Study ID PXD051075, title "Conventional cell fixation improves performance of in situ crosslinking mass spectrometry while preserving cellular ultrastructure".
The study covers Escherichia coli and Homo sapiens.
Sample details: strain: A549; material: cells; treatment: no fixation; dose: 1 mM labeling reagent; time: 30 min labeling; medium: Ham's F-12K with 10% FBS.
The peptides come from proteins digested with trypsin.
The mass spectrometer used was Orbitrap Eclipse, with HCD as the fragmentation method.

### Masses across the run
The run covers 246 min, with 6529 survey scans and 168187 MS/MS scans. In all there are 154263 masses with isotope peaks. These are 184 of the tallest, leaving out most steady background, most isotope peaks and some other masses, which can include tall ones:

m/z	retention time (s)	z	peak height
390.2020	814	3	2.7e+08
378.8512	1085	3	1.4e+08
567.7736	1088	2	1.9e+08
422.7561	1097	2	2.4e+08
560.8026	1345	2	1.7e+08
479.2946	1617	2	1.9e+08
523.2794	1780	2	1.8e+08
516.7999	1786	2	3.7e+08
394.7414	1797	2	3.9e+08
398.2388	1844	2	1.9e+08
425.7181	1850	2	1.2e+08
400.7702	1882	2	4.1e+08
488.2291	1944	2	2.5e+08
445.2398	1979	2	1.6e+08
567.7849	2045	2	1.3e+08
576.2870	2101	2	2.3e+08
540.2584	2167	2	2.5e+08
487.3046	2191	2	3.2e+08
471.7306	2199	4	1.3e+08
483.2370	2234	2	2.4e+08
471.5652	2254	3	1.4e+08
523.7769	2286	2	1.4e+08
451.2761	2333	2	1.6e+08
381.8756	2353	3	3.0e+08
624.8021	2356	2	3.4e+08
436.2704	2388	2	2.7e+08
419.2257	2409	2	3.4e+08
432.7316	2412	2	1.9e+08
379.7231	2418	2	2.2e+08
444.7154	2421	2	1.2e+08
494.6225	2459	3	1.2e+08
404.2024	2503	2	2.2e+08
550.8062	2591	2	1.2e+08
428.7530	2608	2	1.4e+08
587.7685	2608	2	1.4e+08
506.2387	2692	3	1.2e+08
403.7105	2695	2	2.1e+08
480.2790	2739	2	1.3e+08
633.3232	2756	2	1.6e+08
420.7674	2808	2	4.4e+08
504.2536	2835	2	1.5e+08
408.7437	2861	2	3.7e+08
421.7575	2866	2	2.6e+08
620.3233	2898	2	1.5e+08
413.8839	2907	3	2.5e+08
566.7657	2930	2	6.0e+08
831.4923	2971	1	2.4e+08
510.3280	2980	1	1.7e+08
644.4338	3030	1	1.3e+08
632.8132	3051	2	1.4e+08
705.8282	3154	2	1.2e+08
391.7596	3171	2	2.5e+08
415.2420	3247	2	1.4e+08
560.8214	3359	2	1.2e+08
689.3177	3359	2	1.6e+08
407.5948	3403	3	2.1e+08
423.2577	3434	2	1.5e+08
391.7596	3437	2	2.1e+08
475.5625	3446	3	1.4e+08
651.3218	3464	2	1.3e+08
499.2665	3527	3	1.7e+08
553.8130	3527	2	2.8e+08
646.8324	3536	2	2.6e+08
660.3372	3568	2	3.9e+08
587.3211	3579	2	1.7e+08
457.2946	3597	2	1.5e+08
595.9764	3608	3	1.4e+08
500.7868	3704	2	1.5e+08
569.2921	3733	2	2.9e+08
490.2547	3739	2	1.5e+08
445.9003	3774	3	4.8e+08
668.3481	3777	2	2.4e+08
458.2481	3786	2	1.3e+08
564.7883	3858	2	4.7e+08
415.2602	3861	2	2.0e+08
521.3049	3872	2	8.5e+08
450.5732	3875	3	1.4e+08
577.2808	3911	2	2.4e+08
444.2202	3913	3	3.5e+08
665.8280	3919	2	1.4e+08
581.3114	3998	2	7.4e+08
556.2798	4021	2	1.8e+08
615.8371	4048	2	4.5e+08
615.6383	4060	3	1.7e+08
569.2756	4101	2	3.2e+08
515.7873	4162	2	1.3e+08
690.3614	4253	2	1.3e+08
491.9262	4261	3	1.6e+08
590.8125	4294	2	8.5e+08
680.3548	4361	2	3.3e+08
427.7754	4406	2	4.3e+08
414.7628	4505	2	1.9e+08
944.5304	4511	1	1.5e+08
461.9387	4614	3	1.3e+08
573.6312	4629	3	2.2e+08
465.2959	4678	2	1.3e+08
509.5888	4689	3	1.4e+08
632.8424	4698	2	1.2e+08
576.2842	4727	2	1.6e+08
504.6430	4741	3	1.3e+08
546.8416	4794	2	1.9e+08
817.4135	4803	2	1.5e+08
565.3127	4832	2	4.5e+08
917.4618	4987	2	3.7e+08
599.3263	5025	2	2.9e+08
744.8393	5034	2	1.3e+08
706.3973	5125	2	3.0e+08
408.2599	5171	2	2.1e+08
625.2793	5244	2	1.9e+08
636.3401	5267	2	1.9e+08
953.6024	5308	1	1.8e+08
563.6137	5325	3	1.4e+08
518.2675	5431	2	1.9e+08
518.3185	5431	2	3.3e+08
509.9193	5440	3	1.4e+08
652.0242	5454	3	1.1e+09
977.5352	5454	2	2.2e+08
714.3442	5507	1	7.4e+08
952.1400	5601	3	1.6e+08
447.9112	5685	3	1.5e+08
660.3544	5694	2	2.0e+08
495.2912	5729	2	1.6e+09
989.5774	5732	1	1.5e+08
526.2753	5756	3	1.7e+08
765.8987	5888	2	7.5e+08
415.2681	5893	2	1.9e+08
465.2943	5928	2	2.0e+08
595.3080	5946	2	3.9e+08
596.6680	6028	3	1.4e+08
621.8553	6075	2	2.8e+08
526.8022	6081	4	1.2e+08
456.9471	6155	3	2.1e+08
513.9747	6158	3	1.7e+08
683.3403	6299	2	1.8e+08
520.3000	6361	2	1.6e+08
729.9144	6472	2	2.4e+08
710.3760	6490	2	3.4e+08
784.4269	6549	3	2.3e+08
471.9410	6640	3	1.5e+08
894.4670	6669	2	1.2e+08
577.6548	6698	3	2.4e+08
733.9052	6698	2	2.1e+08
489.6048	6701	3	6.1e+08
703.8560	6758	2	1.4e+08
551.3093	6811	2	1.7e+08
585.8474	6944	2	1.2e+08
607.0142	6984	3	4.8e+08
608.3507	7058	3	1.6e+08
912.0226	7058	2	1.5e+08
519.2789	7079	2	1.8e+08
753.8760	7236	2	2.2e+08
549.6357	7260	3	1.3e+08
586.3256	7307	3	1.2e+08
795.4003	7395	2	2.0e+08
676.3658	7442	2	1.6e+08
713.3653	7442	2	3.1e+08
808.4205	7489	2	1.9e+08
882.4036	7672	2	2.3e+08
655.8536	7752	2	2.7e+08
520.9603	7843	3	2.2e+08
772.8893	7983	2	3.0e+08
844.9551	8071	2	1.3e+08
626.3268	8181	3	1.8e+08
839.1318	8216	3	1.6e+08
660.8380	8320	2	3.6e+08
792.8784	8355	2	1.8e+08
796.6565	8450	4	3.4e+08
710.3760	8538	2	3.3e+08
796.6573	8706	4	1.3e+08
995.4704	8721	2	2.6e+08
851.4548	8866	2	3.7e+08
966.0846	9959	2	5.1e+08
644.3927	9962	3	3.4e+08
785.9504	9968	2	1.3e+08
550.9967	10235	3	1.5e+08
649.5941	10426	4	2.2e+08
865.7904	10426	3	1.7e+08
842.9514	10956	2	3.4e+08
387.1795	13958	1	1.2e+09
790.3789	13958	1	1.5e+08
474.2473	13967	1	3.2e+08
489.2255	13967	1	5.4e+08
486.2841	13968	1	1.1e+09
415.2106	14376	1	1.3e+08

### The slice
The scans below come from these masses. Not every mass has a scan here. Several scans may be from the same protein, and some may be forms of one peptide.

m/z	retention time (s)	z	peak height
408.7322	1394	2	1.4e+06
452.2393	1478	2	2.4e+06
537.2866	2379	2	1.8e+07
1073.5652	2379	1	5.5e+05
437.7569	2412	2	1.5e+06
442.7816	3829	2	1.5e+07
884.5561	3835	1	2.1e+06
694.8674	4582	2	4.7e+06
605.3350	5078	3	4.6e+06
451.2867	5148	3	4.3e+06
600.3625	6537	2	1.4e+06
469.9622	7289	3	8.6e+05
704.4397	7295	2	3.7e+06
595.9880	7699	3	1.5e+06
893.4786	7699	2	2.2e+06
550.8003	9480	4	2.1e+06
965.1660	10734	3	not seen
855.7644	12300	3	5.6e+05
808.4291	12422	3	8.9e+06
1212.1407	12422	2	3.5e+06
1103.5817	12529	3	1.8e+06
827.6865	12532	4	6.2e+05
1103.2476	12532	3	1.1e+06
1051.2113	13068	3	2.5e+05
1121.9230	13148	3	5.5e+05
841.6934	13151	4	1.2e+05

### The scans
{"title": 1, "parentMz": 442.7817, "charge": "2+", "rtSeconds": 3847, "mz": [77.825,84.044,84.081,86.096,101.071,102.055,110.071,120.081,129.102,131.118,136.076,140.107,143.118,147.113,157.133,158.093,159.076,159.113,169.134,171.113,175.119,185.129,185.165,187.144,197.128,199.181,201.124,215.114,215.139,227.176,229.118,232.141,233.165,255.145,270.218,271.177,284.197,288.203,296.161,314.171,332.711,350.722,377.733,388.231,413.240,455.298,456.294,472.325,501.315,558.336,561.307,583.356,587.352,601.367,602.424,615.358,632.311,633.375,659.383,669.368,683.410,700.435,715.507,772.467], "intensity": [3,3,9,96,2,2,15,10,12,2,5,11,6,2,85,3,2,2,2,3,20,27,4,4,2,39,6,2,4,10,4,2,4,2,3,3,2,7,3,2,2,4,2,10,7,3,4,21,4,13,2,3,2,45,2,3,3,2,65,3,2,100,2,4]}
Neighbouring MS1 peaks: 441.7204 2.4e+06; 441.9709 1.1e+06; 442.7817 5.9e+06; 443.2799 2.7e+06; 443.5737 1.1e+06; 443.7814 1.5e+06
Interpreted peaks: 175.119 = y1 +R | 288.203 = y2 +L | 472.325 = y3 +K(+56.03) | 601.367 = y4 +E | 700.435 = y5 +V | 350.722 = y5^2 | 185.129 = b2 +AI | 284.197 = b3 +V | 413.240 = b4 +E | 158.093 = y1-NH3 | 271.177 = y2-NH3 | 455.298 = y3-NH3 | 583.356 = y4-H2O | 683.410 = y5-NH3 | 157.133 = a2 | 201.124 = internal VE-CO | 229.118 = internal VE | 296.161 = internal EK(+56.03)-H2O | 314.171 = internal EK(+56.03) | 84.044 = Imm-E-H2O | 86.096 = Imm-L/I | 102.055 = Imm-E
Peptide matches:
  AIVEK(+56.03)LR	90%

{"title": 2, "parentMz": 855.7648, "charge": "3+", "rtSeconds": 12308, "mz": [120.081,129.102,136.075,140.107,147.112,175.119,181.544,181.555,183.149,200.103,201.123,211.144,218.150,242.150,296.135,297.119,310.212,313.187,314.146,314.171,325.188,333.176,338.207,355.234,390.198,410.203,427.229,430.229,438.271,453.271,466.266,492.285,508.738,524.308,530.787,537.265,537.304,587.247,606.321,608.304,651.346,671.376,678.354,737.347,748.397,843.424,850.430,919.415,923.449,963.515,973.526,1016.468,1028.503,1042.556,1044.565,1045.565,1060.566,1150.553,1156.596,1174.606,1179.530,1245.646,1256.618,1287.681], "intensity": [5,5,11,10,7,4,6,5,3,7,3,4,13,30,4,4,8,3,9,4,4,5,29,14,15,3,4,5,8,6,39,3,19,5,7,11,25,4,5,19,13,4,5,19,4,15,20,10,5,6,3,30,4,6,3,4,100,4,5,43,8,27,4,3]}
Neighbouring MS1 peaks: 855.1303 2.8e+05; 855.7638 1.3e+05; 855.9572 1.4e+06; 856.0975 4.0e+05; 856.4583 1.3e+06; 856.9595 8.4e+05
Interpreted peaks: 147.112 = y1 +K | 333.176 = y3 +EG | 430.229 = y4 +P | 919.415 = y8 | 1016.468 = y9 +P | 508.738 = y9^2 | 1179.530 = y10 +Y | 1045.565 = b9 | 1174.606 = b10 +E | 1287.681 = b11 +L | 129.102 = y1-H2O | 843.424 = b8-H2O | 1156.596 = b10-H2O | 587.247 = internal PPDYN | 120.081 = Imm-F | 136.075 = Imm-Y
Peptide matches:
  LGSLVDEFK(+56.03)ELVYPPDYNPEGK	35%

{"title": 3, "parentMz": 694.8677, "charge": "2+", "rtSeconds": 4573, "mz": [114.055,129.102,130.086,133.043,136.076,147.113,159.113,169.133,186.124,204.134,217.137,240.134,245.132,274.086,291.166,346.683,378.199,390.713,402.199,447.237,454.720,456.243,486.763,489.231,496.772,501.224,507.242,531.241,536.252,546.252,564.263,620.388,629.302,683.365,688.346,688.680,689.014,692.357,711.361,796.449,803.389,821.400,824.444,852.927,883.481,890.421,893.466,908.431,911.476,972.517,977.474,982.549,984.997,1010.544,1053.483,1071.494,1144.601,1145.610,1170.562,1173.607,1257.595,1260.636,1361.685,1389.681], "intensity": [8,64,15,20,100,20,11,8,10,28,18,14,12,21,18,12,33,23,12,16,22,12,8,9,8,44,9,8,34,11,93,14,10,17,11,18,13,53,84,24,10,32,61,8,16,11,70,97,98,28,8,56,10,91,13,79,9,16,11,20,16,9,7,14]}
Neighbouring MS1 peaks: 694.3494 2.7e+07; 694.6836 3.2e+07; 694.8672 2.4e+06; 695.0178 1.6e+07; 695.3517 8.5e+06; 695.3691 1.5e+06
Interpreted peaks: 147.113 = y1 +K | 972.517 = y8 | 486.763 = y8^2 | 1144.601 = y10 +AT | 245.132 = b2 +IM | 129.102 = y1-H2O | 130.086 = y1-NH3 | 217.137 = a2
Peptide matches:
  IMATPEQVGK(+56.03)MK	40%

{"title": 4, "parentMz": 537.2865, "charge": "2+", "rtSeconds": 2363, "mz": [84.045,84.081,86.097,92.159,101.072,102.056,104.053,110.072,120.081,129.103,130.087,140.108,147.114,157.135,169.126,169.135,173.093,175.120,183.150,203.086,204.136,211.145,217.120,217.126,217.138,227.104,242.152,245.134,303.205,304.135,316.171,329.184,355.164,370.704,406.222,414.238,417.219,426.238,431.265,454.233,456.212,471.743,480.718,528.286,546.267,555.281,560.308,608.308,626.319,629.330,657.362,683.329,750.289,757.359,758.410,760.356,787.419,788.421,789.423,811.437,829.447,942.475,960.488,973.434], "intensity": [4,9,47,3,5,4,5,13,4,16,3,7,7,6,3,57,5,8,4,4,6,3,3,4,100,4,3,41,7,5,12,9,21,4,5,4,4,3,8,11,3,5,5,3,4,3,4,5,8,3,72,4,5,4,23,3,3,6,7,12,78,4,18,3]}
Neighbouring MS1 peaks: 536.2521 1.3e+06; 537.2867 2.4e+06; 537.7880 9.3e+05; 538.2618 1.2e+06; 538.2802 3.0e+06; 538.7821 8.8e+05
Interpreted peaks: 147.114 = y1 +K | 204.136 = y2 +G | 303.205 = y3 +V | 431.265 = y4 +Q | 560.308 = y5 +E | 657.362 = y6 +P | 329.184 = y6^2 | 758.410 = y7 +T | 829.447 = y8 +A | 960.488 = y9 +M | 245.134 = b2 +IM | 316.171 = b3 +A | 417.219 = b4 +T | 129.103 = y1-H2O | 130.087 = y1-NH3 | 414.238 = y4-NH3 | 370.704 = y7-H2O^2 | 811.437 = y8-H2O | 406.222 = y8-H2O^2 | 942.475 = y9-H2O | 471.743 = y9-H2O^2 | 217.138 = a2 | 528.286 = prec-H2O^2 | 173.093 = internal AT | 203.086 = internal MA | 227.104 = internal PE | 304.135 = internal MAT | 355.164 = internal PEQ | 454.233 = internal PEQV | 456.212 = internal TPEQ | 84.045 = Imm-E-H2O | 84.081 = Imm-K-NH3 | 86.097 = Imm-L/I | 101.072 = Imm-Q | 102.056 = Imm-E | 104.053 = Imm-M
Peptide matches:
  IMATPEQVGK	99%

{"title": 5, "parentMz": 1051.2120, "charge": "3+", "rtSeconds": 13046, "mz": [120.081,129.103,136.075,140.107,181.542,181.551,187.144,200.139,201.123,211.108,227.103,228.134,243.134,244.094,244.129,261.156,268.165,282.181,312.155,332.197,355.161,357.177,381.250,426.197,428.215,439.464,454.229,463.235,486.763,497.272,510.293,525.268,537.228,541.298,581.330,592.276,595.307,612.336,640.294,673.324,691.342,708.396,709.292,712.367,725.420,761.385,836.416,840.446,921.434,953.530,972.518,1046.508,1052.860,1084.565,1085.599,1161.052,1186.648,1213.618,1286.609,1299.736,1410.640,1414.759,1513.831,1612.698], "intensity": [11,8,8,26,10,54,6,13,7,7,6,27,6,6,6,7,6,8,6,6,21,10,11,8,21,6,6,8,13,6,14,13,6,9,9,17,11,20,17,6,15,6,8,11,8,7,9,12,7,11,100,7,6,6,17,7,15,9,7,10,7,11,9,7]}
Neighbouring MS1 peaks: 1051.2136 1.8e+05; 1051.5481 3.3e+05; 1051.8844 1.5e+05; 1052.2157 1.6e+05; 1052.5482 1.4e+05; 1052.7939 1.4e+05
Interpreted peaks: 261.156 = y2 +NK | 463.235 = y4 +AM | 592.276 = y5 +E | 691.342 = y6 +V | 972.518 = y8 +PK(+56.03) | 486.763 = y8^2 | 1085.599 = y9 +L | 1186.648 = y10 +T | 1299.736 = y11 +L | 1414.759 = y12 +D | 1513.831 = y13 +V | 228.134 = b2 +NL | 357.177 = b3 +E | 428.215 = b4 +A | 541.298 = b5 +L | 612.336 = b6 +A | 725.420 = b7 +L | 840.446 = b8 +D | 953.530 = b9 +L | 1084.565 = b10 +M | 1213.618 = b11 +E | 129.103 = y1-H2O | 244.129 = y2-NH3 | 211.108 = b2-NH3 | 595.307 = b6-NH3 | 708.396 = b7-NH3 | 200.139 = a2 | 227.103 = internal EP | 243.134 = internal LE | 282.181 = internal PK(+56.03) | 355.161 = internal PEQ | 381.250 = internal PK(+56.03)V | 426.197 = internal PEQA | 510.293 = internal PK(+56.03)VE | 525.268 = internal PEQAV | 581.330 = internal PK(+56.03)VEA | 640.294 = internal PEQAVD | 712.367 = internal PK(+56.03)VEAM
Peptide matches:
  NLEALALDLMEPEQAVDLTLPK(+56.03)VEAMNK	90%

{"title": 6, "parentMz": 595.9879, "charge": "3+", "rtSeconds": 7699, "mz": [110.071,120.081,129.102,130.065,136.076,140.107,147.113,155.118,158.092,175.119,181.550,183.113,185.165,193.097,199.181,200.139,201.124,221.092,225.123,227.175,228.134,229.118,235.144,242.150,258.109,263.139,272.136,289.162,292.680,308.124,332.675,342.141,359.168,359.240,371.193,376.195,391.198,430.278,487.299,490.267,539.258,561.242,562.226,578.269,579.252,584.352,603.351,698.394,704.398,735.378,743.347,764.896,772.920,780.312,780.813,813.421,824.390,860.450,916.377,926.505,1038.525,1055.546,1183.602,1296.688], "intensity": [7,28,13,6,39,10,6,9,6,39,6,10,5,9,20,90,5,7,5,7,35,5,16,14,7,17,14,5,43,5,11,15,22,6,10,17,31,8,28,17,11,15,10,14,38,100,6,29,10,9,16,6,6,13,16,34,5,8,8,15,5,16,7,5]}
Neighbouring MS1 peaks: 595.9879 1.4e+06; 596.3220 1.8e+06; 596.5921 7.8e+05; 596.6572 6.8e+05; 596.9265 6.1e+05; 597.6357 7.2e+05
Interpreted peaks: 175.119 = y1 +R | 359.240 = y2 +K(+56.03) | 430.278 = y3 +A | 487.299 = y4 +G | 584.352 = y5 +P | 292.680 = y5^2 | 698.394 = y6 +N | 813.421 = y7 +D | 926.505 = y8 +L | 1055.546 = y9 +E | 1183.602 = y10 +Q | 1296.688 = y11 +L | 228.134 = b2 +NI | 391.198 = b3 +Y | 490.267 = b4 +V | 603.351 = b5 +L | 860.450 = b7 +QE | 158.092 = y1-NH3 | 1038.525 = y9-NH3 | 200.139 = a2 | 201.124 = internal LD-CO | 229.118 = internal LD | 235.144 = internal YV-CO | 242.150 = internal LQ | 258.109 = internal QE | 263.139 = internal YV | 371.193 = internal LQE | 136.076 = Imm-Y
Peptide matches:
  NIYVLQELDNPGAK(+56.03)R	90%

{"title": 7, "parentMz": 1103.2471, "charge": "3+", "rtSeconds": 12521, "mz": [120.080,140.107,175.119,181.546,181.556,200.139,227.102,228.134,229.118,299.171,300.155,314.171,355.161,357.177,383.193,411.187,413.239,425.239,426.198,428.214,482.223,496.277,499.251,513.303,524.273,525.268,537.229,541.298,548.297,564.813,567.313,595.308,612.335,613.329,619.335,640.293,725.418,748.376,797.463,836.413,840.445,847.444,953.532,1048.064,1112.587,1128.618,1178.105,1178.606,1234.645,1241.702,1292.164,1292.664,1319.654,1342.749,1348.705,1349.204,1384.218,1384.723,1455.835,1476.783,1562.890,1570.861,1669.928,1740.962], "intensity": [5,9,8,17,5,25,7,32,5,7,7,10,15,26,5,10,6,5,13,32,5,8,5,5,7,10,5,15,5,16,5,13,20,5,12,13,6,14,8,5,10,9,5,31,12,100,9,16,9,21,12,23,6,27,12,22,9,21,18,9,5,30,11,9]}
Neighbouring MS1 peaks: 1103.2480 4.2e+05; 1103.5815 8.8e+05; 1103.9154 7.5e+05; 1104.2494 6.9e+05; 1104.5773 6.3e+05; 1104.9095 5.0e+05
Relative to scan 5, the neutral mass is about 156.11 Da heavier. The peaks in common include scan 5's b2, b3, b4, b5, b6, b7, b8 and b9. Moved by the same mass, divided by the ion's charge: scan 5's y4 to 619.335 (y5 here), y5 to 748.376 (y6 here), y6 to 847.444 (y7 here), y8 to 1128.618 (y9 here), y8^2 to 564.813 (y9^2 here).
Interpreted peaks: 175.119 = y1 +R | 548.297 = y4 +MNK | 619.335 = y5 +A | 748.376 = y6 +E | 847.444 = y7 +V | 1128.618 = y9 +PK(+56.03) | 564.813 = y9^2 | 1241.702 = y10 +L | 1342.749 = y11 +T | 1455.835 = y12 +L | 1570.861 = y13 +D | 1669.928 = y14 +V | 1740.962 = y15 +A | 1048.064 = y18^2 +PEQ | 1112.587 = y19^2 +E | 1178.105 = y20^2 +M | 1234.645 = y21^2 +L | 1292.164 = y22^2 +D | 1348.705 = y23^2 +L | 1384.218 = y24^2 +A | 228.134 = b2 +NL | 357.177 = b3 +E | 428.214 = b4 +A | 541.298 = b5 +L | 612.335 = b6 +A | 725.418 = b7 +L | 840.445 = b8 +D | 953.532 = b9 +L | 411.187 = b4-NH3 | 524.273 = b5-NH3 | 595.308 = b6-NH3 | 1292.664 = b12-H2O | 200.139 = a2 | 513.303 = a5 | 227.102 = internal EP | 229.118 = internal LD | 299.171 = internal QAV | 300.155 = internal ALD | 314.171 = internal LEA | 355.161 = internal PEQ | 413.239 = internal K(+56.03)VE | 426.198 = internal PEQA | 525.268 = internal PEQAV | 640.293 = internal PEQAVD | 1178.606 = y20^2 M+1 | 1349.204 = y23^2 M+1 | 1384.723 = y24^2 M+1
Peptide matches:
  NLEALALDLMEPEQAVDLTLPK(+56.03)VEAMNKR	90%

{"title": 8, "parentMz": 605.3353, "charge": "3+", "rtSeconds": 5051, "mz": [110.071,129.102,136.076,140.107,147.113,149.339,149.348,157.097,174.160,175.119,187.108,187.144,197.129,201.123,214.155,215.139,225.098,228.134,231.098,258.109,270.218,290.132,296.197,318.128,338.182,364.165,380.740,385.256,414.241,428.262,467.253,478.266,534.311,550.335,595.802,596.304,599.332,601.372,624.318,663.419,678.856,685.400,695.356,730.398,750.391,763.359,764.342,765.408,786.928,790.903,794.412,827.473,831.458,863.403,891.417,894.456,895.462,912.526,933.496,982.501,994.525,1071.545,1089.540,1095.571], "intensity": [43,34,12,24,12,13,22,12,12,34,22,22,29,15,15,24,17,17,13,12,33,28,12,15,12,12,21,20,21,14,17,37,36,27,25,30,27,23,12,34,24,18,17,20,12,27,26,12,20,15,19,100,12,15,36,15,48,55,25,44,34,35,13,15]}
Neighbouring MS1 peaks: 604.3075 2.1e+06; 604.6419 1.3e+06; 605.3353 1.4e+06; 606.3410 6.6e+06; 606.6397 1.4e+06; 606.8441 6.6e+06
Interpreted peaks: 175.119 = y1 +R | 601.372 = y4 +ELK(+56.03) | 831.458 = y6 +TE | 1089.540 = y8 +EE | 786.928 = y12^2 | 214.155 = a2 | 599.332 = prec-H2O^3
Peptide matches:
  QIILEKEETEELK(+56.03)R	40%

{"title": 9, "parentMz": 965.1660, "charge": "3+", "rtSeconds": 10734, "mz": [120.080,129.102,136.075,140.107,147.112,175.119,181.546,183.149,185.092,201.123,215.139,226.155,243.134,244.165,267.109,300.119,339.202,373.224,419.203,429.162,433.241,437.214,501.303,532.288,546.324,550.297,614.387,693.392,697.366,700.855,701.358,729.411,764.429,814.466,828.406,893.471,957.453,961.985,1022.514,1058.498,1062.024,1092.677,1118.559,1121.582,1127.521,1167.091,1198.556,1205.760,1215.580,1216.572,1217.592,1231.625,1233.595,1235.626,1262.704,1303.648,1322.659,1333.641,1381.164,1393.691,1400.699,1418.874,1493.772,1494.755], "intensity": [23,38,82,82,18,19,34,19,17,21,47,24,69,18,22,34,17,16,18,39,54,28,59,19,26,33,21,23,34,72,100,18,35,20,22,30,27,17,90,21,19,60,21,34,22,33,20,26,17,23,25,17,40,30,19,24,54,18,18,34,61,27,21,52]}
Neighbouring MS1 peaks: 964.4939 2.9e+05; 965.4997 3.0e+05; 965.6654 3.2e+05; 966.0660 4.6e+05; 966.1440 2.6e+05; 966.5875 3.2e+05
Interpreted peaks: 147.112 = y1 +K | 814.466 = y7 | 1303.648 = y11 | 1400.699 = y12 +P | 700.855 = y12^2 | 1118.559 = b10 | 1493.772 = b13 +LVY | 129.102 = y1-H2O | 120.080 = Imm-F | 136.075 = Imm-Y | 701.358 = y12^2 M+1
Peptide matches:
  LGSLVDEFKELVYPPDYNPEGK(+56.03)VTK	35%

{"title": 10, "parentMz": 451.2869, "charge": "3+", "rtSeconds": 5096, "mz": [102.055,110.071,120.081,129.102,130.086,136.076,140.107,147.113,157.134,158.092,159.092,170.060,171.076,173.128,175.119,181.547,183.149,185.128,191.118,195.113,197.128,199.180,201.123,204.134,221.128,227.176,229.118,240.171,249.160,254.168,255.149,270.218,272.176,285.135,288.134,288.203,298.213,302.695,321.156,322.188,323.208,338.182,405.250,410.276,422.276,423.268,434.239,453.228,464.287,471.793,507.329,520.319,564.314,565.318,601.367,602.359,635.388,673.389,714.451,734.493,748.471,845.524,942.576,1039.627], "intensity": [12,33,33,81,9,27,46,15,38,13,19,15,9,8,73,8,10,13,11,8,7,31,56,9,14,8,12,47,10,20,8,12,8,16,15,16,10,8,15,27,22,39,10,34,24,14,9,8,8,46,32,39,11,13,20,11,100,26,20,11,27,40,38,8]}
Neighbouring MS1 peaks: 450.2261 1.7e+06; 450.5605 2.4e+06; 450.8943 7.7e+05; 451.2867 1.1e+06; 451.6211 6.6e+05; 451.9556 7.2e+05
Interpreted peaks: 175.119 = y1 +R | 338.182 = y2 +Y | 635.388 = y4 +K(+56.03)L | 748.471 = y5 +I | 845.524 = y6 +P | 423.268 = y6^2 | 942.576 = y7 +P | 471.793 = y7^2 | 1039.627 = y8 +P | 520.319 = y8^2 | 185.128 = b2 +AL | 410.276 = b4 +KP | 507.329 = b5 +P | 254.168 = b5^2 | 302.695 = b6^2 +P | 158.092 = y1-NH3 | 321.156 = y2-NH3 | 434.239 = y3-NH3 | 197.128 = b4-NH3^2 | 157.134 = a2 | 195.113 = internal PP | 270.218 = internal IK(+56.03)-CO | 298.213 = internal IK(+56.03) | 323.208 = internal KPP | 405.250 = internal PPPI | 136.076 = Imm-Y
Peptide matches:
  ALKPPPIK(+56.03)LYR	85%

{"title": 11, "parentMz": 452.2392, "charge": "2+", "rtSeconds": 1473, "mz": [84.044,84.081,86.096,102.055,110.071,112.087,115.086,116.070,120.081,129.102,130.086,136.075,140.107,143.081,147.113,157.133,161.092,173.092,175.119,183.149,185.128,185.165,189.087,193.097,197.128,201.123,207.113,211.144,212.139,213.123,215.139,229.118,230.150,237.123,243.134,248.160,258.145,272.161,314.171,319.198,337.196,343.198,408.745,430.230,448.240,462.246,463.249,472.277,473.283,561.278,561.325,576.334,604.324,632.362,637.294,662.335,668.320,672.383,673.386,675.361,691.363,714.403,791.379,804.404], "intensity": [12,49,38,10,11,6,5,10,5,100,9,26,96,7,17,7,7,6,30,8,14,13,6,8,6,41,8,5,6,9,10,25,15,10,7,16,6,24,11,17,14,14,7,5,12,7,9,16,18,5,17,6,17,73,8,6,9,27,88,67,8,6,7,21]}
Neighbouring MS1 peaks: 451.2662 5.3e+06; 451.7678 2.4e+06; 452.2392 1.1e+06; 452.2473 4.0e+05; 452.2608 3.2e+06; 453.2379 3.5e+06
Interpreted peaks: 175.119 = y1 +R | 473.283 = y3 +NK(+56.03) | 604.324 = y4 +M | 675.361 = y5 +A | 804.404 = y6 +E | 229.118 = b2 +VE | 201.123 = a2 | 272.161 = a3 | 84.044 = Imm-E-H2O | 102.055 = Imm-E | 112.087 = Imm-R-NH3
Peptide matches:
  VEAMNK(+56.03)R	90%

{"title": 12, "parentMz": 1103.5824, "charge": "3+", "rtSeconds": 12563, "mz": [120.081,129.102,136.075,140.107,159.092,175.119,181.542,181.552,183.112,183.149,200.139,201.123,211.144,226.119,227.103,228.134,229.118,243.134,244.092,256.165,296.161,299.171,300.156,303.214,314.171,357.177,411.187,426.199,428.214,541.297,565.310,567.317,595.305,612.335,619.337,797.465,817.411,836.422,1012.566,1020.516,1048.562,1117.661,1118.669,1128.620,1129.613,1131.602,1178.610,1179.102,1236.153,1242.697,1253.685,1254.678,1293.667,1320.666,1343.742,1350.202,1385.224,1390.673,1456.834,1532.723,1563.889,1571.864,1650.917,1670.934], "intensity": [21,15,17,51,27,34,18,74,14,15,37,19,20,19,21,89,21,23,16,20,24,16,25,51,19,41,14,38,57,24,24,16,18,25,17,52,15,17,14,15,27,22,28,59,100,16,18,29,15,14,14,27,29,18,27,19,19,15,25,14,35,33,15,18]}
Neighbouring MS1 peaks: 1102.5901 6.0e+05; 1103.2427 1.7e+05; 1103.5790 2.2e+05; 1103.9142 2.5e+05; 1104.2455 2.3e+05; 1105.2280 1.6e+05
Compared with scan 7, this peptide measures about 1.01 Da heavier. Recurring here: scan 7's b2, b3, b4, b5, b6, y1 and y5. Moved by the same mass, divided by the ion's charge: scan 7's y9 to 1129.613, y9^2 to 565.310, y10 to 1242.697, y11 to 1343.742, y12 to 1456.834.
Interpreted peaks: 175.119 = y1 +R | 303.214 = y2 +K | 619.337 = y5 +AMN | 1129.613 = y9 | 565.310 = y9^2 | 1242.697 = y10 +L | 1343.742 = y11 +T | 1456.834 = y12 +L | 1571.864 = y13 +D | 1670.934 = y14 +V | 1048.562 = y18^2 | 1178.610 = y20^2 +ME | 228.134 = b2 +NL | 357.177 = b3 +E | 428.214 = b4 +A | 541.297 = b5 +L | 612.335 = b6 +A | 411.187 = b4-NH3 | 595.305 = b6-NH3 | 200.139 = a2 | 183.149 = internal LP-CO | 201.123 = internal LD-CO | 211.144 = internal LP | 227.103 = internal EP | 229.118 = internal LD | 243.134 = internal LE | 256.165 = internal ALA | 296.161 = internal LEA-H2O | 299.171 = internal QAV | 300.156 = internal ALD | 314.171 = internal LEA | 426.199 = internal PEQA | 1179.102 = y20^2 M+1
Peptide matches:
  NLEALALDLMEPEQAVDLTLPK(+57.02)VEAMNKR	65%
  NLEALALDLMEPEQAVDLTLPKVE(+57.02)AMNKR	5%

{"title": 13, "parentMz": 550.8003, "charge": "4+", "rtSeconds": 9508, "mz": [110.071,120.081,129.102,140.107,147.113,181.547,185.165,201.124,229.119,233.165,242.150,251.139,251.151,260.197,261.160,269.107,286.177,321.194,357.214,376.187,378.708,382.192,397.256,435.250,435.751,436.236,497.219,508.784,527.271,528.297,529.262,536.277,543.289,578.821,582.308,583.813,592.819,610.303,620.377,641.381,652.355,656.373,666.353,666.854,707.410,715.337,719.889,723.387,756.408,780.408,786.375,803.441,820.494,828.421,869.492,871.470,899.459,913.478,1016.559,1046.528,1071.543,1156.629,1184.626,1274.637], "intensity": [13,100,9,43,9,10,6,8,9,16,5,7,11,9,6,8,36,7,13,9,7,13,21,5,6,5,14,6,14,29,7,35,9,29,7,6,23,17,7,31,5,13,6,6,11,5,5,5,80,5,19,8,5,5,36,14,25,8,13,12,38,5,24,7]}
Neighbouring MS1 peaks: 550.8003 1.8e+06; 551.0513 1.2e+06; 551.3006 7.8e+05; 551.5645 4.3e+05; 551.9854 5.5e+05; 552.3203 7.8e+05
Interpreted peaks: 147.113 = y1 +K | 260.197 = y2 +L | 397.256 = y3 +H | 528.297 = y4 +M | 641.381 = y5 +L | 321.194 = y5^2 | 756.408 = y6 +D | 378.708 = y6^2 | 869.492 = y7 +L | 435.250 = y7^2 | 1016.559 = y8 +F | 508.784 = y8^2 | 286.177 = b2 +TK(+56.03) | 357.214 = b3 +A | 529.262 = b5 +GD | 913.478 = b8 +LRD | 1071.543 = b10 +TG | 536.277 = b10^2 | 1184.626 = b11 +I | 592.819 = b11^2 | 666.353 = b12^2 +F | 780.408 = b14^2 +LD | 129.102 = y1-H2O | 527.271 = b10-H2O^2 | 583.813 = b11-H2O^2 | 1156.629 = a11 | 201.124 = internal DL-CO | 229.119 = internal DL | 233.165 = internal IF-CO | 251.151 = internal HL | 261.160 = internal IF | 269.107 = internal MH | 376.187 = internal FLD | 382.192 = internal LMH | 497.219 = internal DLMH | 110.071 = Imm-H | 120.081 = Imm-F | 666.854 = b12^2 M+1
Peptide matches:
  TK(+56.03)AGDLRDTGIFLDLMHLK	85%

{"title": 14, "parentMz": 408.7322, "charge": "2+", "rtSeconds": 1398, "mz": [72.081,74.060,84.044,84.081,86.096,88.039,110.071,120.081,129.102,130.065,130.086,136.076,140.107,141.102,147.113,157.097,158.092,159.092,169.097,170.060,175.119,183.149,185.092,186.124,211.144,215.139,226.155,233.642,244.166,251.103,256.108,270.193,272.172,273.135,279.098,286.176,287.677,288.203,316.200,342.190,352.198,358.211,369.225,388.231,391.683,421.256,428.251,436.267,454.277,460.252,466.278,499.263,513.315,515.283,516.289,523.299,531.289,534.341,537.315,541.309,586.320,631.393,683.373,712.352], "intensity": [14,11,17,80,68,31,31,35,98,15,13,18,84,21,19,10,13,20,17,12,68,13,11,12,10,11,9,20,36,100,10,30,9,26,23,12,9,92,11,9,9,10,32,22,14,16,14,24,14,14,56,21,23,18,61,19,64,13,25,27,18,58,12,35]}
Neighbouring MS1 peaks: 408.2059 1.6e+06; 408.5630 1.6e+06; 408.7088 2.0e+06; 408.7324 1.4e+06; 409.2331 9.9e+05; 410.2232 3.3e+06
Interpreted peaks: 175.119 = y1 +R | 288.203 = y2 +L | 460.252 = y4 +GD | 531.289 = y5 +A | 358.211 = y6^2 +K(+56.03) | 286.176 = b2 +TK(+56.03) | 158.092 = y1-NH3 | 270.193 = y2-H2O | 74.060 = a1 | 86.096 = Imm-L/I | 88.039 = Imm-D
Peptide matches:
  TK(+56.03)AGDLR	90%

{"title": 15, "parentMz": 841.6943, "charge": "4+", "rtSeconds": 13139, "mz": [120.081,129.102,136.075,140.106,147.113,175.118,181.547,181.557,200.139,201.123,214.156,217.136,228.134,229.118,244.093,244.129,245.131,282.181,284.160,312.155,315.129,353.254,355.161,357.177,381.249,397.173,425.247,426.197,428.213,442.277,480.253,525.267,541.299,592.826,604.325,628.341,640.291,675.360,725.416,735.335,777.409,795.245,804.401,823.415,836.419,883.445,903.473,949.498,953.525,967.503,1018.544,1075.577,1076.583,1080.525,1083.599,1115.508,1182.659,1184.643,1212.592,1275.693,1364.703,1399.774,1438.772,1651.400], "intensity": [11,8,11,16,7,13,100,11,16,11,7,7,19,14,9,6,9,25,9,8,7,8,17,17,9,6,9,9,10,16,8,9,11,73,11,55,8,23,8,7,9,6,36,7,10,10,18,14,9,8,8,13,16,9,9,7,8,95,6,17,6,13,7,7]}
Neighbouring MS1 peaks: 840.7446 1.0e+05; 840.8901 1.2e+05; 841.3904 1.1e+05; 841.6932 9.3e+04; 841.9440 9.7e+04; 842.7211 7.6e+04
Interpreted peaks: 175.118 = y1 +R | 604.325 = y4 +MNK(+56.03) | 675.360 = y5 +A | 804.401 = y6 +E | 903.473 = y7 +V | 1184.643 = y9 +PK(+56.03) | 592.826 = y9^2 | 228.134 = b2 +NL | 357.177 = b3 +E | 428.213 = b4 +A | 541.299 = b5 +L | 725.416 = b7 +AL | 953.525 = b9 +DL | 1018.544 = y17-H2O^2 | 823.415 = b8-NH3 | 200.139 = a2 | 355.161 = internal PEQ | 381.249 = internal PK(+56.03)V | 426.197 = internal PEQA | 525.267 = internal PEQAV | 640.291 = internal PEQAVD
Peptide matches:
  NLEALALDLMEPEQAVDLTLPK(+56.03)VEAMNK(+56.03)R	40%

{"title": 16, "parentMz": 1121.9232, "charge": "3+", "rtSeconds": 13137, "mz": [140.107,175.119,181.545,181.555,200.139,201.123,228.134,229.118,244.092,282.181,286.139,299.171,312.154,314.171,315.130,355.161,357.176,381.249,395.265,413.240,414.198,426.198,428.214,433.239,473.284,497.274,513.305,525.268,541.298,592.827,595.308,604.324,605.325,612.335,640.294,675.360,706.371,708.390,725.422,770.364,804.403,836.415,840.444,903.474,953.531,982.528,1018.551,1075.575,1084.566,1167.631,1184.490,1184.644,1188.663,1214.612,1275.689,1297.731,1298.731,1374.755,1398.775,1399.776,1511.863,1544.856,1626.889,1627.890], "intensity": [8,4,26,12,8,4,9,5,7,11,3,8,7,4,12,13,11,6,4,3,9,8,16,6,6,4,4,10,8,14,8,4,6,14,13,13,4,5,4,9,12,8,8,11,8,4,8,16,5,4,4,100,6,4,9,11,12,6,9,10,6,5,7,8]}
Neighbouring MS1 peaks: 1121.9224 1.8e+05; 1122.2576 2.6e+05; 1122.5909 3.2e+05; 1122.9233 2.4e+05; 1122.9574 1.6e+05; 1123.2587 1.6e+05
Relative to scan 7, the neutral mass is about 56.03 Da heavier. Recurring here: that scan's b3, b4, b5, b6, b7, b8, b9 and y1. Shifted by that mass: that scan's y4 to 604.324, y5 to 675.360, y6 to 804.403, y7 to 903.474, y9 to 1184.644.
Interpreted peaks: 175.119 = y1 +R | 473.284 = y3 +NK(+56.03) | 604.324 = y4 +M | 675.360 = y5 +A | 804.403 = y6 +E | 903.474 = y7 +V | 1184.644 = y9 +PK(+56.03) | 592.827 = y9^2 | 1297.731 = y10 +L | 1398.775 = y11 +T | 1511.863 = y12 +L | 1626.889 = y13 +D | 228.134 = b2 +NL | 357.176 = b3 +E | 428.214 = b4 +A | 541.298 = b5 +L | 612.335 = b6 +A | 725.422 = b7 +L | 840.444 = b8 +D | 953.531 = b9 +L | 1084.566 = b10 +M | 1018.551 = y17-H2O^2 | 595.308 = b6-NH3 | 708.390 = b7-NH3 | 200.139 = a2 | 513.305 = a5 | 201.123 = internal LD-CO | 229.118 = internal LD | 282.181 = internal PK(+56.03) | 286.139 = internal AVD | 299.171 = internal NK(+56.03) | 314.171 = internal LEA | 355.161 = internal PEQ | 381.249 = internal PK(+56.03)V | 395.265 = internal LPK(+56.03) | 413.240 = internal K(+56.03)VE | 414.198 = internal QAVD | 426.198 = internal PEQA | 525.268 = internal PEQAV | 640.294 = internal PEQAVD | 1298.731 = y10 M+1 | 1399.776 = y11 M+1 | 1627.890 = y13 M+1
Peptide matches:
  NLEALALDLMEPEQAVDLTLPK(+56.03)VEAMNK(+56.03)R	90%

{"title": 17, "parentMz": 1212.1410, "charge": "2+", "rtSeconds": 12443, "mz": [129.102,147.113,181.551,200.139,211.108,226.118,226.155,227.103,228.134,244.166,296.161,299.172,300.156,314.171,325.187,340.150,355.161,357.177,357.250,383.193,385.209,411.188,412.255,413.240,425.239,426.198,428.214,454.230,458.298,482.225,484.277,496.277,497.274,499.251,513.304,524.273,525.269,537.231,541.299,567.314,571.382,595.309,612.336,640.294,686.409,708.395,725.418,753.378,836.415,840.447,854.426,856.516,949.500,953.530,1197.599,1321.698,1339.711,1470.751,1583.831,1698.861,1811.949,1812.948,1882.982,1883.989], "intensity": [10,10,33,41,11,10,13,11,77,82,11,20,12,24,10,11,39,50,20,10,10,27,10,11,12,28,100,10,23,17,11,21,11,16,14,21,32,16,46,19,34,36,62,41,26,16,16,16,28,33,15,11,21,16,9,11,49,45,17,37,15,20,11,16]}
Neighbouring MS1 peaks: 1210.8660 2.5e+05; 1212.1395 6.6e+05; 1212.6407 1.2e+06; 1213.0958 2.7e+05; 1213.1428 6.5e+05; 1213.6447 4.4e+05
Compared with scan 5, this peptide measures about 728.35 Da lighter. Shared peaks include that scan's b2, b3, b4, b5, b6, b7, b8 and b9. Moved by the same mass: that scan's y8 to 244.166 (y2 here), y9 to 357.250 (y3 here), y10 to 458.298 (y4 here), y11 to 571.382 (y5 here), y12 to 686.409 (y6 here).
Interpreted peaks: 147.113 = y1 +K | 244.166 = y2 +P | 357.250 = y3 +L | 458.298 = y4 +T | 571.382 = y5 +L | 686.409 = y6 +D | 856.516 = y8 +AV | 1339.711 = y12 | 1470.751 = y13 +M | 1583.831 = y14 +L | 1698.861 = y15 +D | 1811.949 = y16 +L | 1882.982 = y17 +A | 228.134 = b2 +NL | 357.177 = b3 +E | 428.214 = b4 +A | 541.299 = b5 +L | 612.336 = b6 +A | 725.418 = b7 +L | 840.447 = b8 +D | 953.530 = b9 +L | 129.102 = y1-H2O | 226.155 = y2-H2O | 1321.698 = y12-H2O | 211.108 = b2-NH3 | 340.150 = b3-NH3 | 411.188 = b4-NH3 | 524.273 = b5-NH3 | 595.309 = b6-NH3 | 708.395 = b7-NH3 | 200.139 = a2 | 513.304 = a5 | 227.103 = internal EP | 296.161 = internal LEA-H2O | 299.172 = internal QAV | 300.156 = internal ALD | 314.171 = internal LEA | 355.161 = internal PEQ | 385.209 = internal EALA | 413.240 = internal LALD | 426.198 = internal PEQA | 525.269 = internal PEQAV | 640.294 = internal PEQAVD | 1812.948 = y16 M+1 | 1883.989 = y17 M+1
Peptide matches:
  NLEALALDLMEPEQAVDLTLPK	99%

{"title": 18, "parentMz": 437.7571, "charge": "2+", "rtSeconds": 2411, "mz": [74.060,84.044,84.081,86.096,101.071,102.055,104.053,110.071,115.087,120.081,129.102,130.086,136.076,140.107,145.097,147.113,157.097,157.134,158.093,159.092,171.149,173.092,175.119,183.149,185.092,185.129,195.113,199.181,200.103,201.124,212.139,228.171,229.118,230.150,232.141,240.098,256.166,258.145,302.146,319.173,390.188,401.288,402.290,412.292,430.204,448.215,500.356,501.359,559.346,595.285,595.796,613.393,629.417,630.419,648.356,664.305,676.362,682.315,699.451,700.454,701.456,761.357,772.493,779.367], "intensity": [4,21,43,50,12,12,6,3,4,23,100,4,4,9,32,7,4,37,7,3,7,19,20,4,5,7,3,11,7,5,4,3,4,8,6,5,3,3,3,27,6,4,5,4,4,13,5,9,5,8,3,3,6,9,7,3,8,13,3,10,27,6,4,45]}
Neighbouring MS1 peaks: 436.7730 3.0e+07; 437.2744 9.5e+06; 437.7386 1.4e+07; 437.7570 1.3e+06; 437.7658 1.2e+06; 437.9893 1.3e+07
Interpreted peaks: 147.113 = y1 +K | 559.346 = y5 | 129.102 = y1-H2O | 130.086 = y1-NH3 | 258.145 = y2-H2O | 84.044 = Imm-E-H2O | 84.081 = Imm-K-NH3 | 86.096 = Imm-L/I | 102.055 = Imm-E | 104.053 = Imm-M
Peptide matches:
  MK(+56.03)AIVEK	25%

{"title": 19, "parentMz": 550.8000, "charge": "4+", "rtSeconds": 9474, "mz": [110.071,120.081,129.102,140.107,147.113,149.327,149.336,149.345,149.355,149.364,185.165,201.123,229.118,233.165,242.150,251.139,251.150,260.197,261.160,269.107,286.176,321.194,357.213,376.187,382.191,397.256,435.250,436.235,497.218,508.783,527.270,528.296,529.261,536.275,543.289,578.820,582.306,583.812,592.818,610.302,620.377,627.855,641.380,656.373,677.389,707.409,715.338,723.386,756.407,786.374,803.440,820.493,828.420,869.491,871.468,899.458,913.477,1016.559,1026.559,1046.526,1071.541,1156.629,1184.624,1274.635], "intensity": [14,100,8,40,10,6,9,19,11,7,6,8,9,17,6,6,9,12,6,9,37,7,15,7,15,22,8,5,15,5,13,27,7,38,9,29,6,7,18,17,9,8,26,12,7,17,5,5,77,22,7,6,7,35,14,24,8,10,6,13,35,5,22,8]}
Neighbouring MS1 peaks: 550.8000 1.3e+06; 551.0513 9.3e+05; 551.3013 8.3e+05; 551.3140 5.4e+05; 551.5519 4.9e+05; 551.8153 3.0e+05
The same precursor as scan 13. Shared peaks include scan 13's y4, y5, y5^2, y6, y7, y7^2, y8 and y8^2.
Interpreted peaks: 147.113 = y1 +K | 260.197 = y2 +L | 397.256 = y3 +H | 528.296 = y4 +M | 641.380 = y5 +L | 321.194 = y5^2 | 756.407 = y6 +D | 869.491 = y7 +L | 435.250 = y7^2 | 1016.559 = y8 +F | 508.783 = y8^2 | 286.176 = b2 +TK(+56.03) | 357.213 = b3 +A | 529.261 = b5 +GD | 913.477 = b8 +LRD | 1071.541 = b10 +TG | 536.275 = b10^2 | 1184.624 = b11 +I | 592.818 = b11^2 | 129.102 = y1-H2O | 527.270 = b10-H2O^2 | 583.812 = b11-H2O^2 | 1156.629 = a11 | 201.123 = internal DL-CO | 229.118 = internal DL | 233.165 = internal IF-CO | 251.150 = internal HL | 261.160 = internal IF | 269.107 = internal MH | 376.187 = internal FLD | 382.191 = internal LMH | 497.218 = internal DLMH | 110.071 = Imm-H | 120.081 = Imm-F
Peptide matches:
  TK(+56.03)AGDLRDTGIFLDLMHLK	90%

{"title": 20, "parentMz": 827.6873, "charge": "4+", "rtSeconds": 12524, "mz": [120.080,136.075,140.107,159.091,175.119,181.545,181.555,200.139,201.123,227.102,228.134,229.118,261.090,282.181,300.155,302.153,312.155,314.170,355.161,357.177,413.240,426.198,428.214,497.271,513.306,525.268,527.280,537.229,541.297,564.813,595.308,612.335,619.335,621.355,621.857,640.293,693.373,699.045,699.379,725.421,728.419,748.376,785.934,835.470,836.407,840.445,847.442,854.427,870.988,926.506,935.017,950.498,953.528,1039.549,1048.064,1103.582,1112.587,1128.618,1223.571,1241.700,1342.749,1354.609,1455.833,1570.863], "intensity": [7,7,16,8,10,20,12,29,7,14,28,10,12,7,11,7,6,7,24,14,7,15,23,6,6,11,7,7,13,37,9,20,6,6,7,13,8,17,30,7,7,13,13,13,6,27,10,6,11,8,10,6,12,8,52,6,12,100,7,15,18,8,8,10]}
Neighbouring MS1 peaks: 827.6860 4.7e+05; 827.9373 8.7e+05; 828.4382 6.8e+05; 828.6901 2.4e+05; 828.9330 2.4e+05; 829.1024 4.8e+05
The same neutral mass as scan 7, at another charge and at about the same time. The peaks in common include that scan's y9, y9^2, y10, y11, y12, y13, y18^2 and y19^2.
Interpreted peaks: 175.119 = y1 +R | 619.335 = y5 | 748.376 = y6 +E | 847.442 = y7 +V | 1128.618 = y9 +PK(+56.03) | 564.813 = y9^2 | 1241.700 = y10 +L | 621.355 = y10^2 | 1342.749 = y11 +T | 1455.833 = y12 +L | 728.419 = y12^2 | 1570.863 = y13 +D | 785.934 = y13^2 | 835.470 = y14^2 +V | 870.988 = y15^2 +A | 935.017 = y16^2 +Q | 1048.064 = y18^2 +PE | 699.045 = y18^3 | 1112.587 = y19^2 +E | 228.134 = b2 +NL | 357.177 = b3 +E | 428.214 = b4 +A | 541.297 = b5 +L | 612.335 = b6 +A | 725.421 = b7 +L | 840.445 = b8 +D | 953.528 = b9 +L | 926.506 = y16-NH3^2 | 1039.549 = y18-NH3^2 | 1103.582 = y19-H2O^2 | 595.308 = b6-NH3 | 200.139 = a2 | 513.306 = a5 | 201.123 = internal LD-CO | 227.102 = internal EP | 229.118 = internal LD | 261.090 = internal ME | 282.181 = internal PK(+56.03) | 300.155 = internal ALD | 314.170 = internal LEA | 355.161 = internal PEQ | 413.240 = internal K(+56.03)VE | 426.198 = internal PEQA | 525.268 = internal PEQAV | 640.293 = internal PEQAVD | 621.857 = y10^2 M+1 | 699.379 = y18^3 M+1
Peptide matches:
  NLEALALDLMEPEQAVDLTLPK(+56.03)VEAMNKR	90%

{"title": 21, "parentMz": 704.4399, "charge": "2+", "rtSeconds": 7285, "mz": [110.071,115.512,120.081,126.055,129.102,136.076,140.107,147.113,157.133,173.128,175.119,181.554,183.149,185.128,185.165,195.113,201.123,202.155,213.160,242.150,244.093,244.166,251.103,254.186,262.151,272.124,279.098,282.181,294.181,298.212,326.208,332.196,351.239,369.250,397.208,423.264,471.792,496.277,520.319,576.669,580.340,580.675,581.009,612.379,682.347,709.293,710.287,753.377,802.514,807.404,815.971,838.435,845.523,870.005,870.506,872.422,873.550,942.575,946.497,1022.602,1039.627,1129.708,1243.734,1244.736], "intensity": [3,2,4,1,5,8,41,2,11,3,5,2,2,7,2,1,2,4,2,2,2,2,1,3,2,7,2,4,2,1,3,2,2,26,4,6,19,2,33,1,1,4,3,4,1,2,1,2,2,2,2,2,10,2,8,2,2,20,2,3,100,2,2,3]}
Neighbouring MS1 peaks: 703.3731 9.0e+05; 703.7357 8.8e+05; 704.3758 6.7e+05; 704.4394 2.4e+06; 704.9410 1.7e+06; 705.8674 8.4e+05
Compared with scan 10, the neutral mass is about 56.03 Da heavier. The peaks in common include that scan's b2, y1, y6, y6^2, y7, y7^2, y8 and y8^2. Moved by the same mass, divided by the ion's charge: scan 10's b5^2 to 282.181.
Interpreted peaks: 175.119 = y1 +R | 845.523 = y6 | 423.264 = y6^2 | 942.575 = y7 +P | 471.792 = y7^2 | 1039.627 = y8 +P | 520.319 = y8^2 | 612.379 = y9^2 +K(+56.03) | 185.128 = b2 +AL | 369.250 = b3 +K(+56.03) | 282.181 = b5^2 +PP | 1022.602 = y8-NH3 | 351.239 = b3-H2O | 157.133 = a2 | 195.113 = internal PP | 298.212 = internal LK(+56.03) | 136.076 = Imm-Y
Peptide matches:
  ALK(+56.03)PPPIK(+56.03)LYR	90%

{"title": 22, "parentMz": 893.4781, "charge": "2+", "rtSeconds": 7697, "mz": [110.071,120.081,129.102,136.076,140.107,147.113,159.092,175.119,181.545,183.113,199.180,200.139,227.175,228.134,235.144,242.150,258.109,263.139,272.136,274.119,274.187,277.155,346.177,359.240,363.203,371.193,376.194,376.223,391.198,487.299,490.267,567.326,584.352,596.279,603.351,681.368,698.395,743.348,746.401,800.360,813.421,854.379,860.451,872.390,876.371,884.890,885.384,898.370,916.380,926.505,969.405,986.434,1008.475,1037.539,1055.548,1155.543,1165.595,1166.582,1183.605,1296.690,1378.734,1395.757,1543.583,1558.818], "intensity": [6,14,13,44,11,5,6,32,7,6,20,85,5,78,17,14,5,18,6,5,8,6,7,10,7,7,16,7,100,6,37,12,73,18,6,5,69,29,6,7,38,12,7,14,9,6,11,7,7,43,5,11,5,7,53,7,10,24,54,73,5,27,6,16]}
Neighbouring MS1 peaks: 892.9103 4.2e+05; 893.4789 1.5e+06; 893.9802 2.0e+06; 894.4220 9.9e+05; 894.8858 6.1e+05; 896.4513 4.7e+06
The same neutral mass as scan 6, at another charge and at about the same time. Shared peaks include that scan's y4, y5, y6, y7, y8, y9, y10 and y11.
Interpreted peaks: 175.119 = y1 +R | 359.240 = y2 +K(+56.03) | 487.299 = y4 +GA | 584.352 = y5 +P | 698.395 = y6 +N | 813.421 = y7 +D | 926.505 = y8 +L | 1055.548 = y9 +E | 1183.605 = y10 +Q | 1296.690 = y11 +L | 1395.757 = y12 +V | 1558.818 = y13 +Y | 228.134 = b2 +NI | 391.198 = b3 +Y | 490.267 = b4 +V | 603.351 = b5 +L | 860.451 = b7 +QE | 567.326 = y5-NH3 | 681.368 = y6-NH3 | 1037.539 = y9-H2O | 1165.595 = y10-H2O | 1166.582 = y10-NH3 | 1378.734 = y12-NH3 | 200.139 = a2 | 363.203 = a3 | 235.144 = internal YV-CO | 242.150 = internal LQ | 258.109 = internal QE | 263.139 = internal YV | 277.155 = internal IY | 371.193 = internal LQE | 376.223 = internal IYV | 136.076 = Imm-Y
Peptide matches:
  NIYVLQELDNPGAK(+56.03)R	90%

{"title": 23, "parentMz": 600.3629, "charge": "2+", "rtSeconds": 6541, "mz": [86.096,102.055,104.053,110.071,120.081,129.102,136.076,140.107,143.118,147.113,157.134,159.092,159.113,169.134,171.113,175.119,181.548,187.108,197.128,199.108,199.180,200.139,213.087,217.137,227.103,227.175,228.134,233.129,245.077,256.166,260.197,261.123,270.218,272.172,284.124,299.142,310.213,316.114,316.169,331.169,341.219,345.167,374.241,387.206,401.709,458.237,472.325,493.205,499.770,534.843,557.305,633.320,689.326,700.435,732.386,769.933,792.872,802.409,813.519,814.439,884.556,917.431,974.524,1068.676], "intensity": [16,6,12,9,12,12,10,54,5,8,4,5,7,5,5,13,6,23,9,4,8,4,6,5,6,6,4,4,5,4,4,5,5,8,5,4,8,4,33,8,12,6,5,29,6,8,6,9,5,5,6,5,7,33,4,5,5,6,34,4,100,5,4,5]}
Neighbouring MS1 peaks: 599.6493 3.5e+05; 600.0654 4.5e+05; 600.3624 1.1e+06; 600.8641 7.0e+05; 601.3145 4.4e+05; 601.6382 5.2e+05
Relative to scan 1, the neutral mass is about 315.16 Da heavier. Recurring here: scan 1's y1, y3 and y5.
Interpreted peaks: 175.119 = y1 +R | 472.325 = y3 +K(+56.03)L | 700.435 = y5 +VE | 813.519 = y6 +I | 884.556 = y7 +A | 1068.676 = y8 +K(+56.03) | 534.843 = y8^2 | 316.169 = b2 +MK(+56.03) | 387.206 = b3 +A | 299.142 = b2-NH3 | 256.166 = internal K(+56.03)A | 86.096 = Imm-L/I | 102.055 = Imm-E | 104.053 = Imm-M
Peptide matches:
  MK(+56.03)AIVEK(+56.03)LR	90%

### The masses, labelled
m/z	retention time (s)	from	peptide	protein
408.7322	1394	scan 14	TK(+56.03)AGDLR	XRCC6
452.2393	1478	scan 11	VEAMNK(+56.03)R	XRCC6
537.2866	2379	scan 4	IMATPEQVGK	XRCC6
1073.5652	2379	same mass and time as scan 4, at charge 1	IMATPEQVGK	XRCC6
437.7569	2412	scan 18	MK(+56.03)AIVEK (only a guess)	XRCC6, if the peptide is right
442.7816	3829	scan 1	AIVEK(+56.03)LR	XRCC6
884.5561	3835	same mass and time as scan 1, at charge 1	AIVEK(+56.03)LR	XRCC6
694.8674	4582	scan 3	IMATPEQVGK(+56.03)MK (only a guess)	XRCC6, if the peptide is right
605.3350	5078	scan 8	QIILEKEETEELK(+56.03)R (only a guess)	XRCC6, if the peptide is right
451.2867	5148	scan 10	ALKPPPIK(+56.03)LYR	XRCC6
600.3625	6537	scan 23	MK(+56.03)AIVEK(+56.03)LR	XRCC6
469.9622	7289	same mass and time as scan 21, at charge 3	ALK(+56.03)PPPIK(+56.03)LYR	XRCC6
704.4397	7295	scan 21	ALK(+56.03)PPPIK(+56.03)LYR	XRCC6
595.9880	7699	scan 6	NIYVLQELDNPGAK(+56.03)R	XRCC6
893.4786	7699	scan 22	NIYVLQELDNPGAK(+56.03)R	XRCC6
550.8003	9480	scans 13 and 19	TK(+56.03)AGDLRDTGIFLDLMHLK	XRCC6
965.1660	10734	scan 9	LGSLVDEFKELVYPPDYNPEGK(+56.03)VTK (only a guess)	XRCC6, if the peptide is right
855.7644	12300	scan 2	LGSLVDEFK(+56.03)ELVYPPDYNPEGK (only a guess)	XRCC6, if the peptide is right
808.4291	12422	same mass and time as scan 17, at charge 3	NLEALALDLMEPEQAVDLTLPK	XRCC6
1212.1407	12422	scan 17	NLEALALDLMEPEQAVDLTLPK	XRCC6
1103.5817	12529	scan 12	NLEALALDLMEPEQAVDLTLPK(+57.02)VEAMNKR (uncertain)	XRCC6, if the peptide is right
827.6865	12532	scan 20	NLEALALDLMEPEQAVDLTLPK(+56.03)VEAMNKR	XRCC6
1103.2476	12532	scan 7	NLEALALDLMEPEQAVDLTLPK(+56.03)VEAMNKR	XRCC6
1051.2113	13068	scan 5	NLEALALDLMEPEQAVDLTLPK(+56.03)VEAMNK	XRCC6
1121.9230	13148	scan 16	NLEALALDLMEPEQAVDLTLPK(+56.03)VEAMNK(+56.03)R	XRCC6
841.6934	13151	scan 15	NLEALALDLMEPEQAVDLTLPK(+56.03)VEAMNK(+56.03)R (only a guess)	XRCC6, if the peptide is right

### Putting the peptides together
- Scans 1, 4, 5, 6, 7, 10, 11, 13, 14, 16, 17, 19, 20, 21, 22 and 23: 11 peptides of X-ray repair cross-complementing protein 6 (XRCC6, P12956). These scans cover residues 101-115, 188-206, 280-290, 452-470 and 489-517 of its 609 residues. Scans 2, 3, 8, 9, 12, 15 and 18 may belong here too.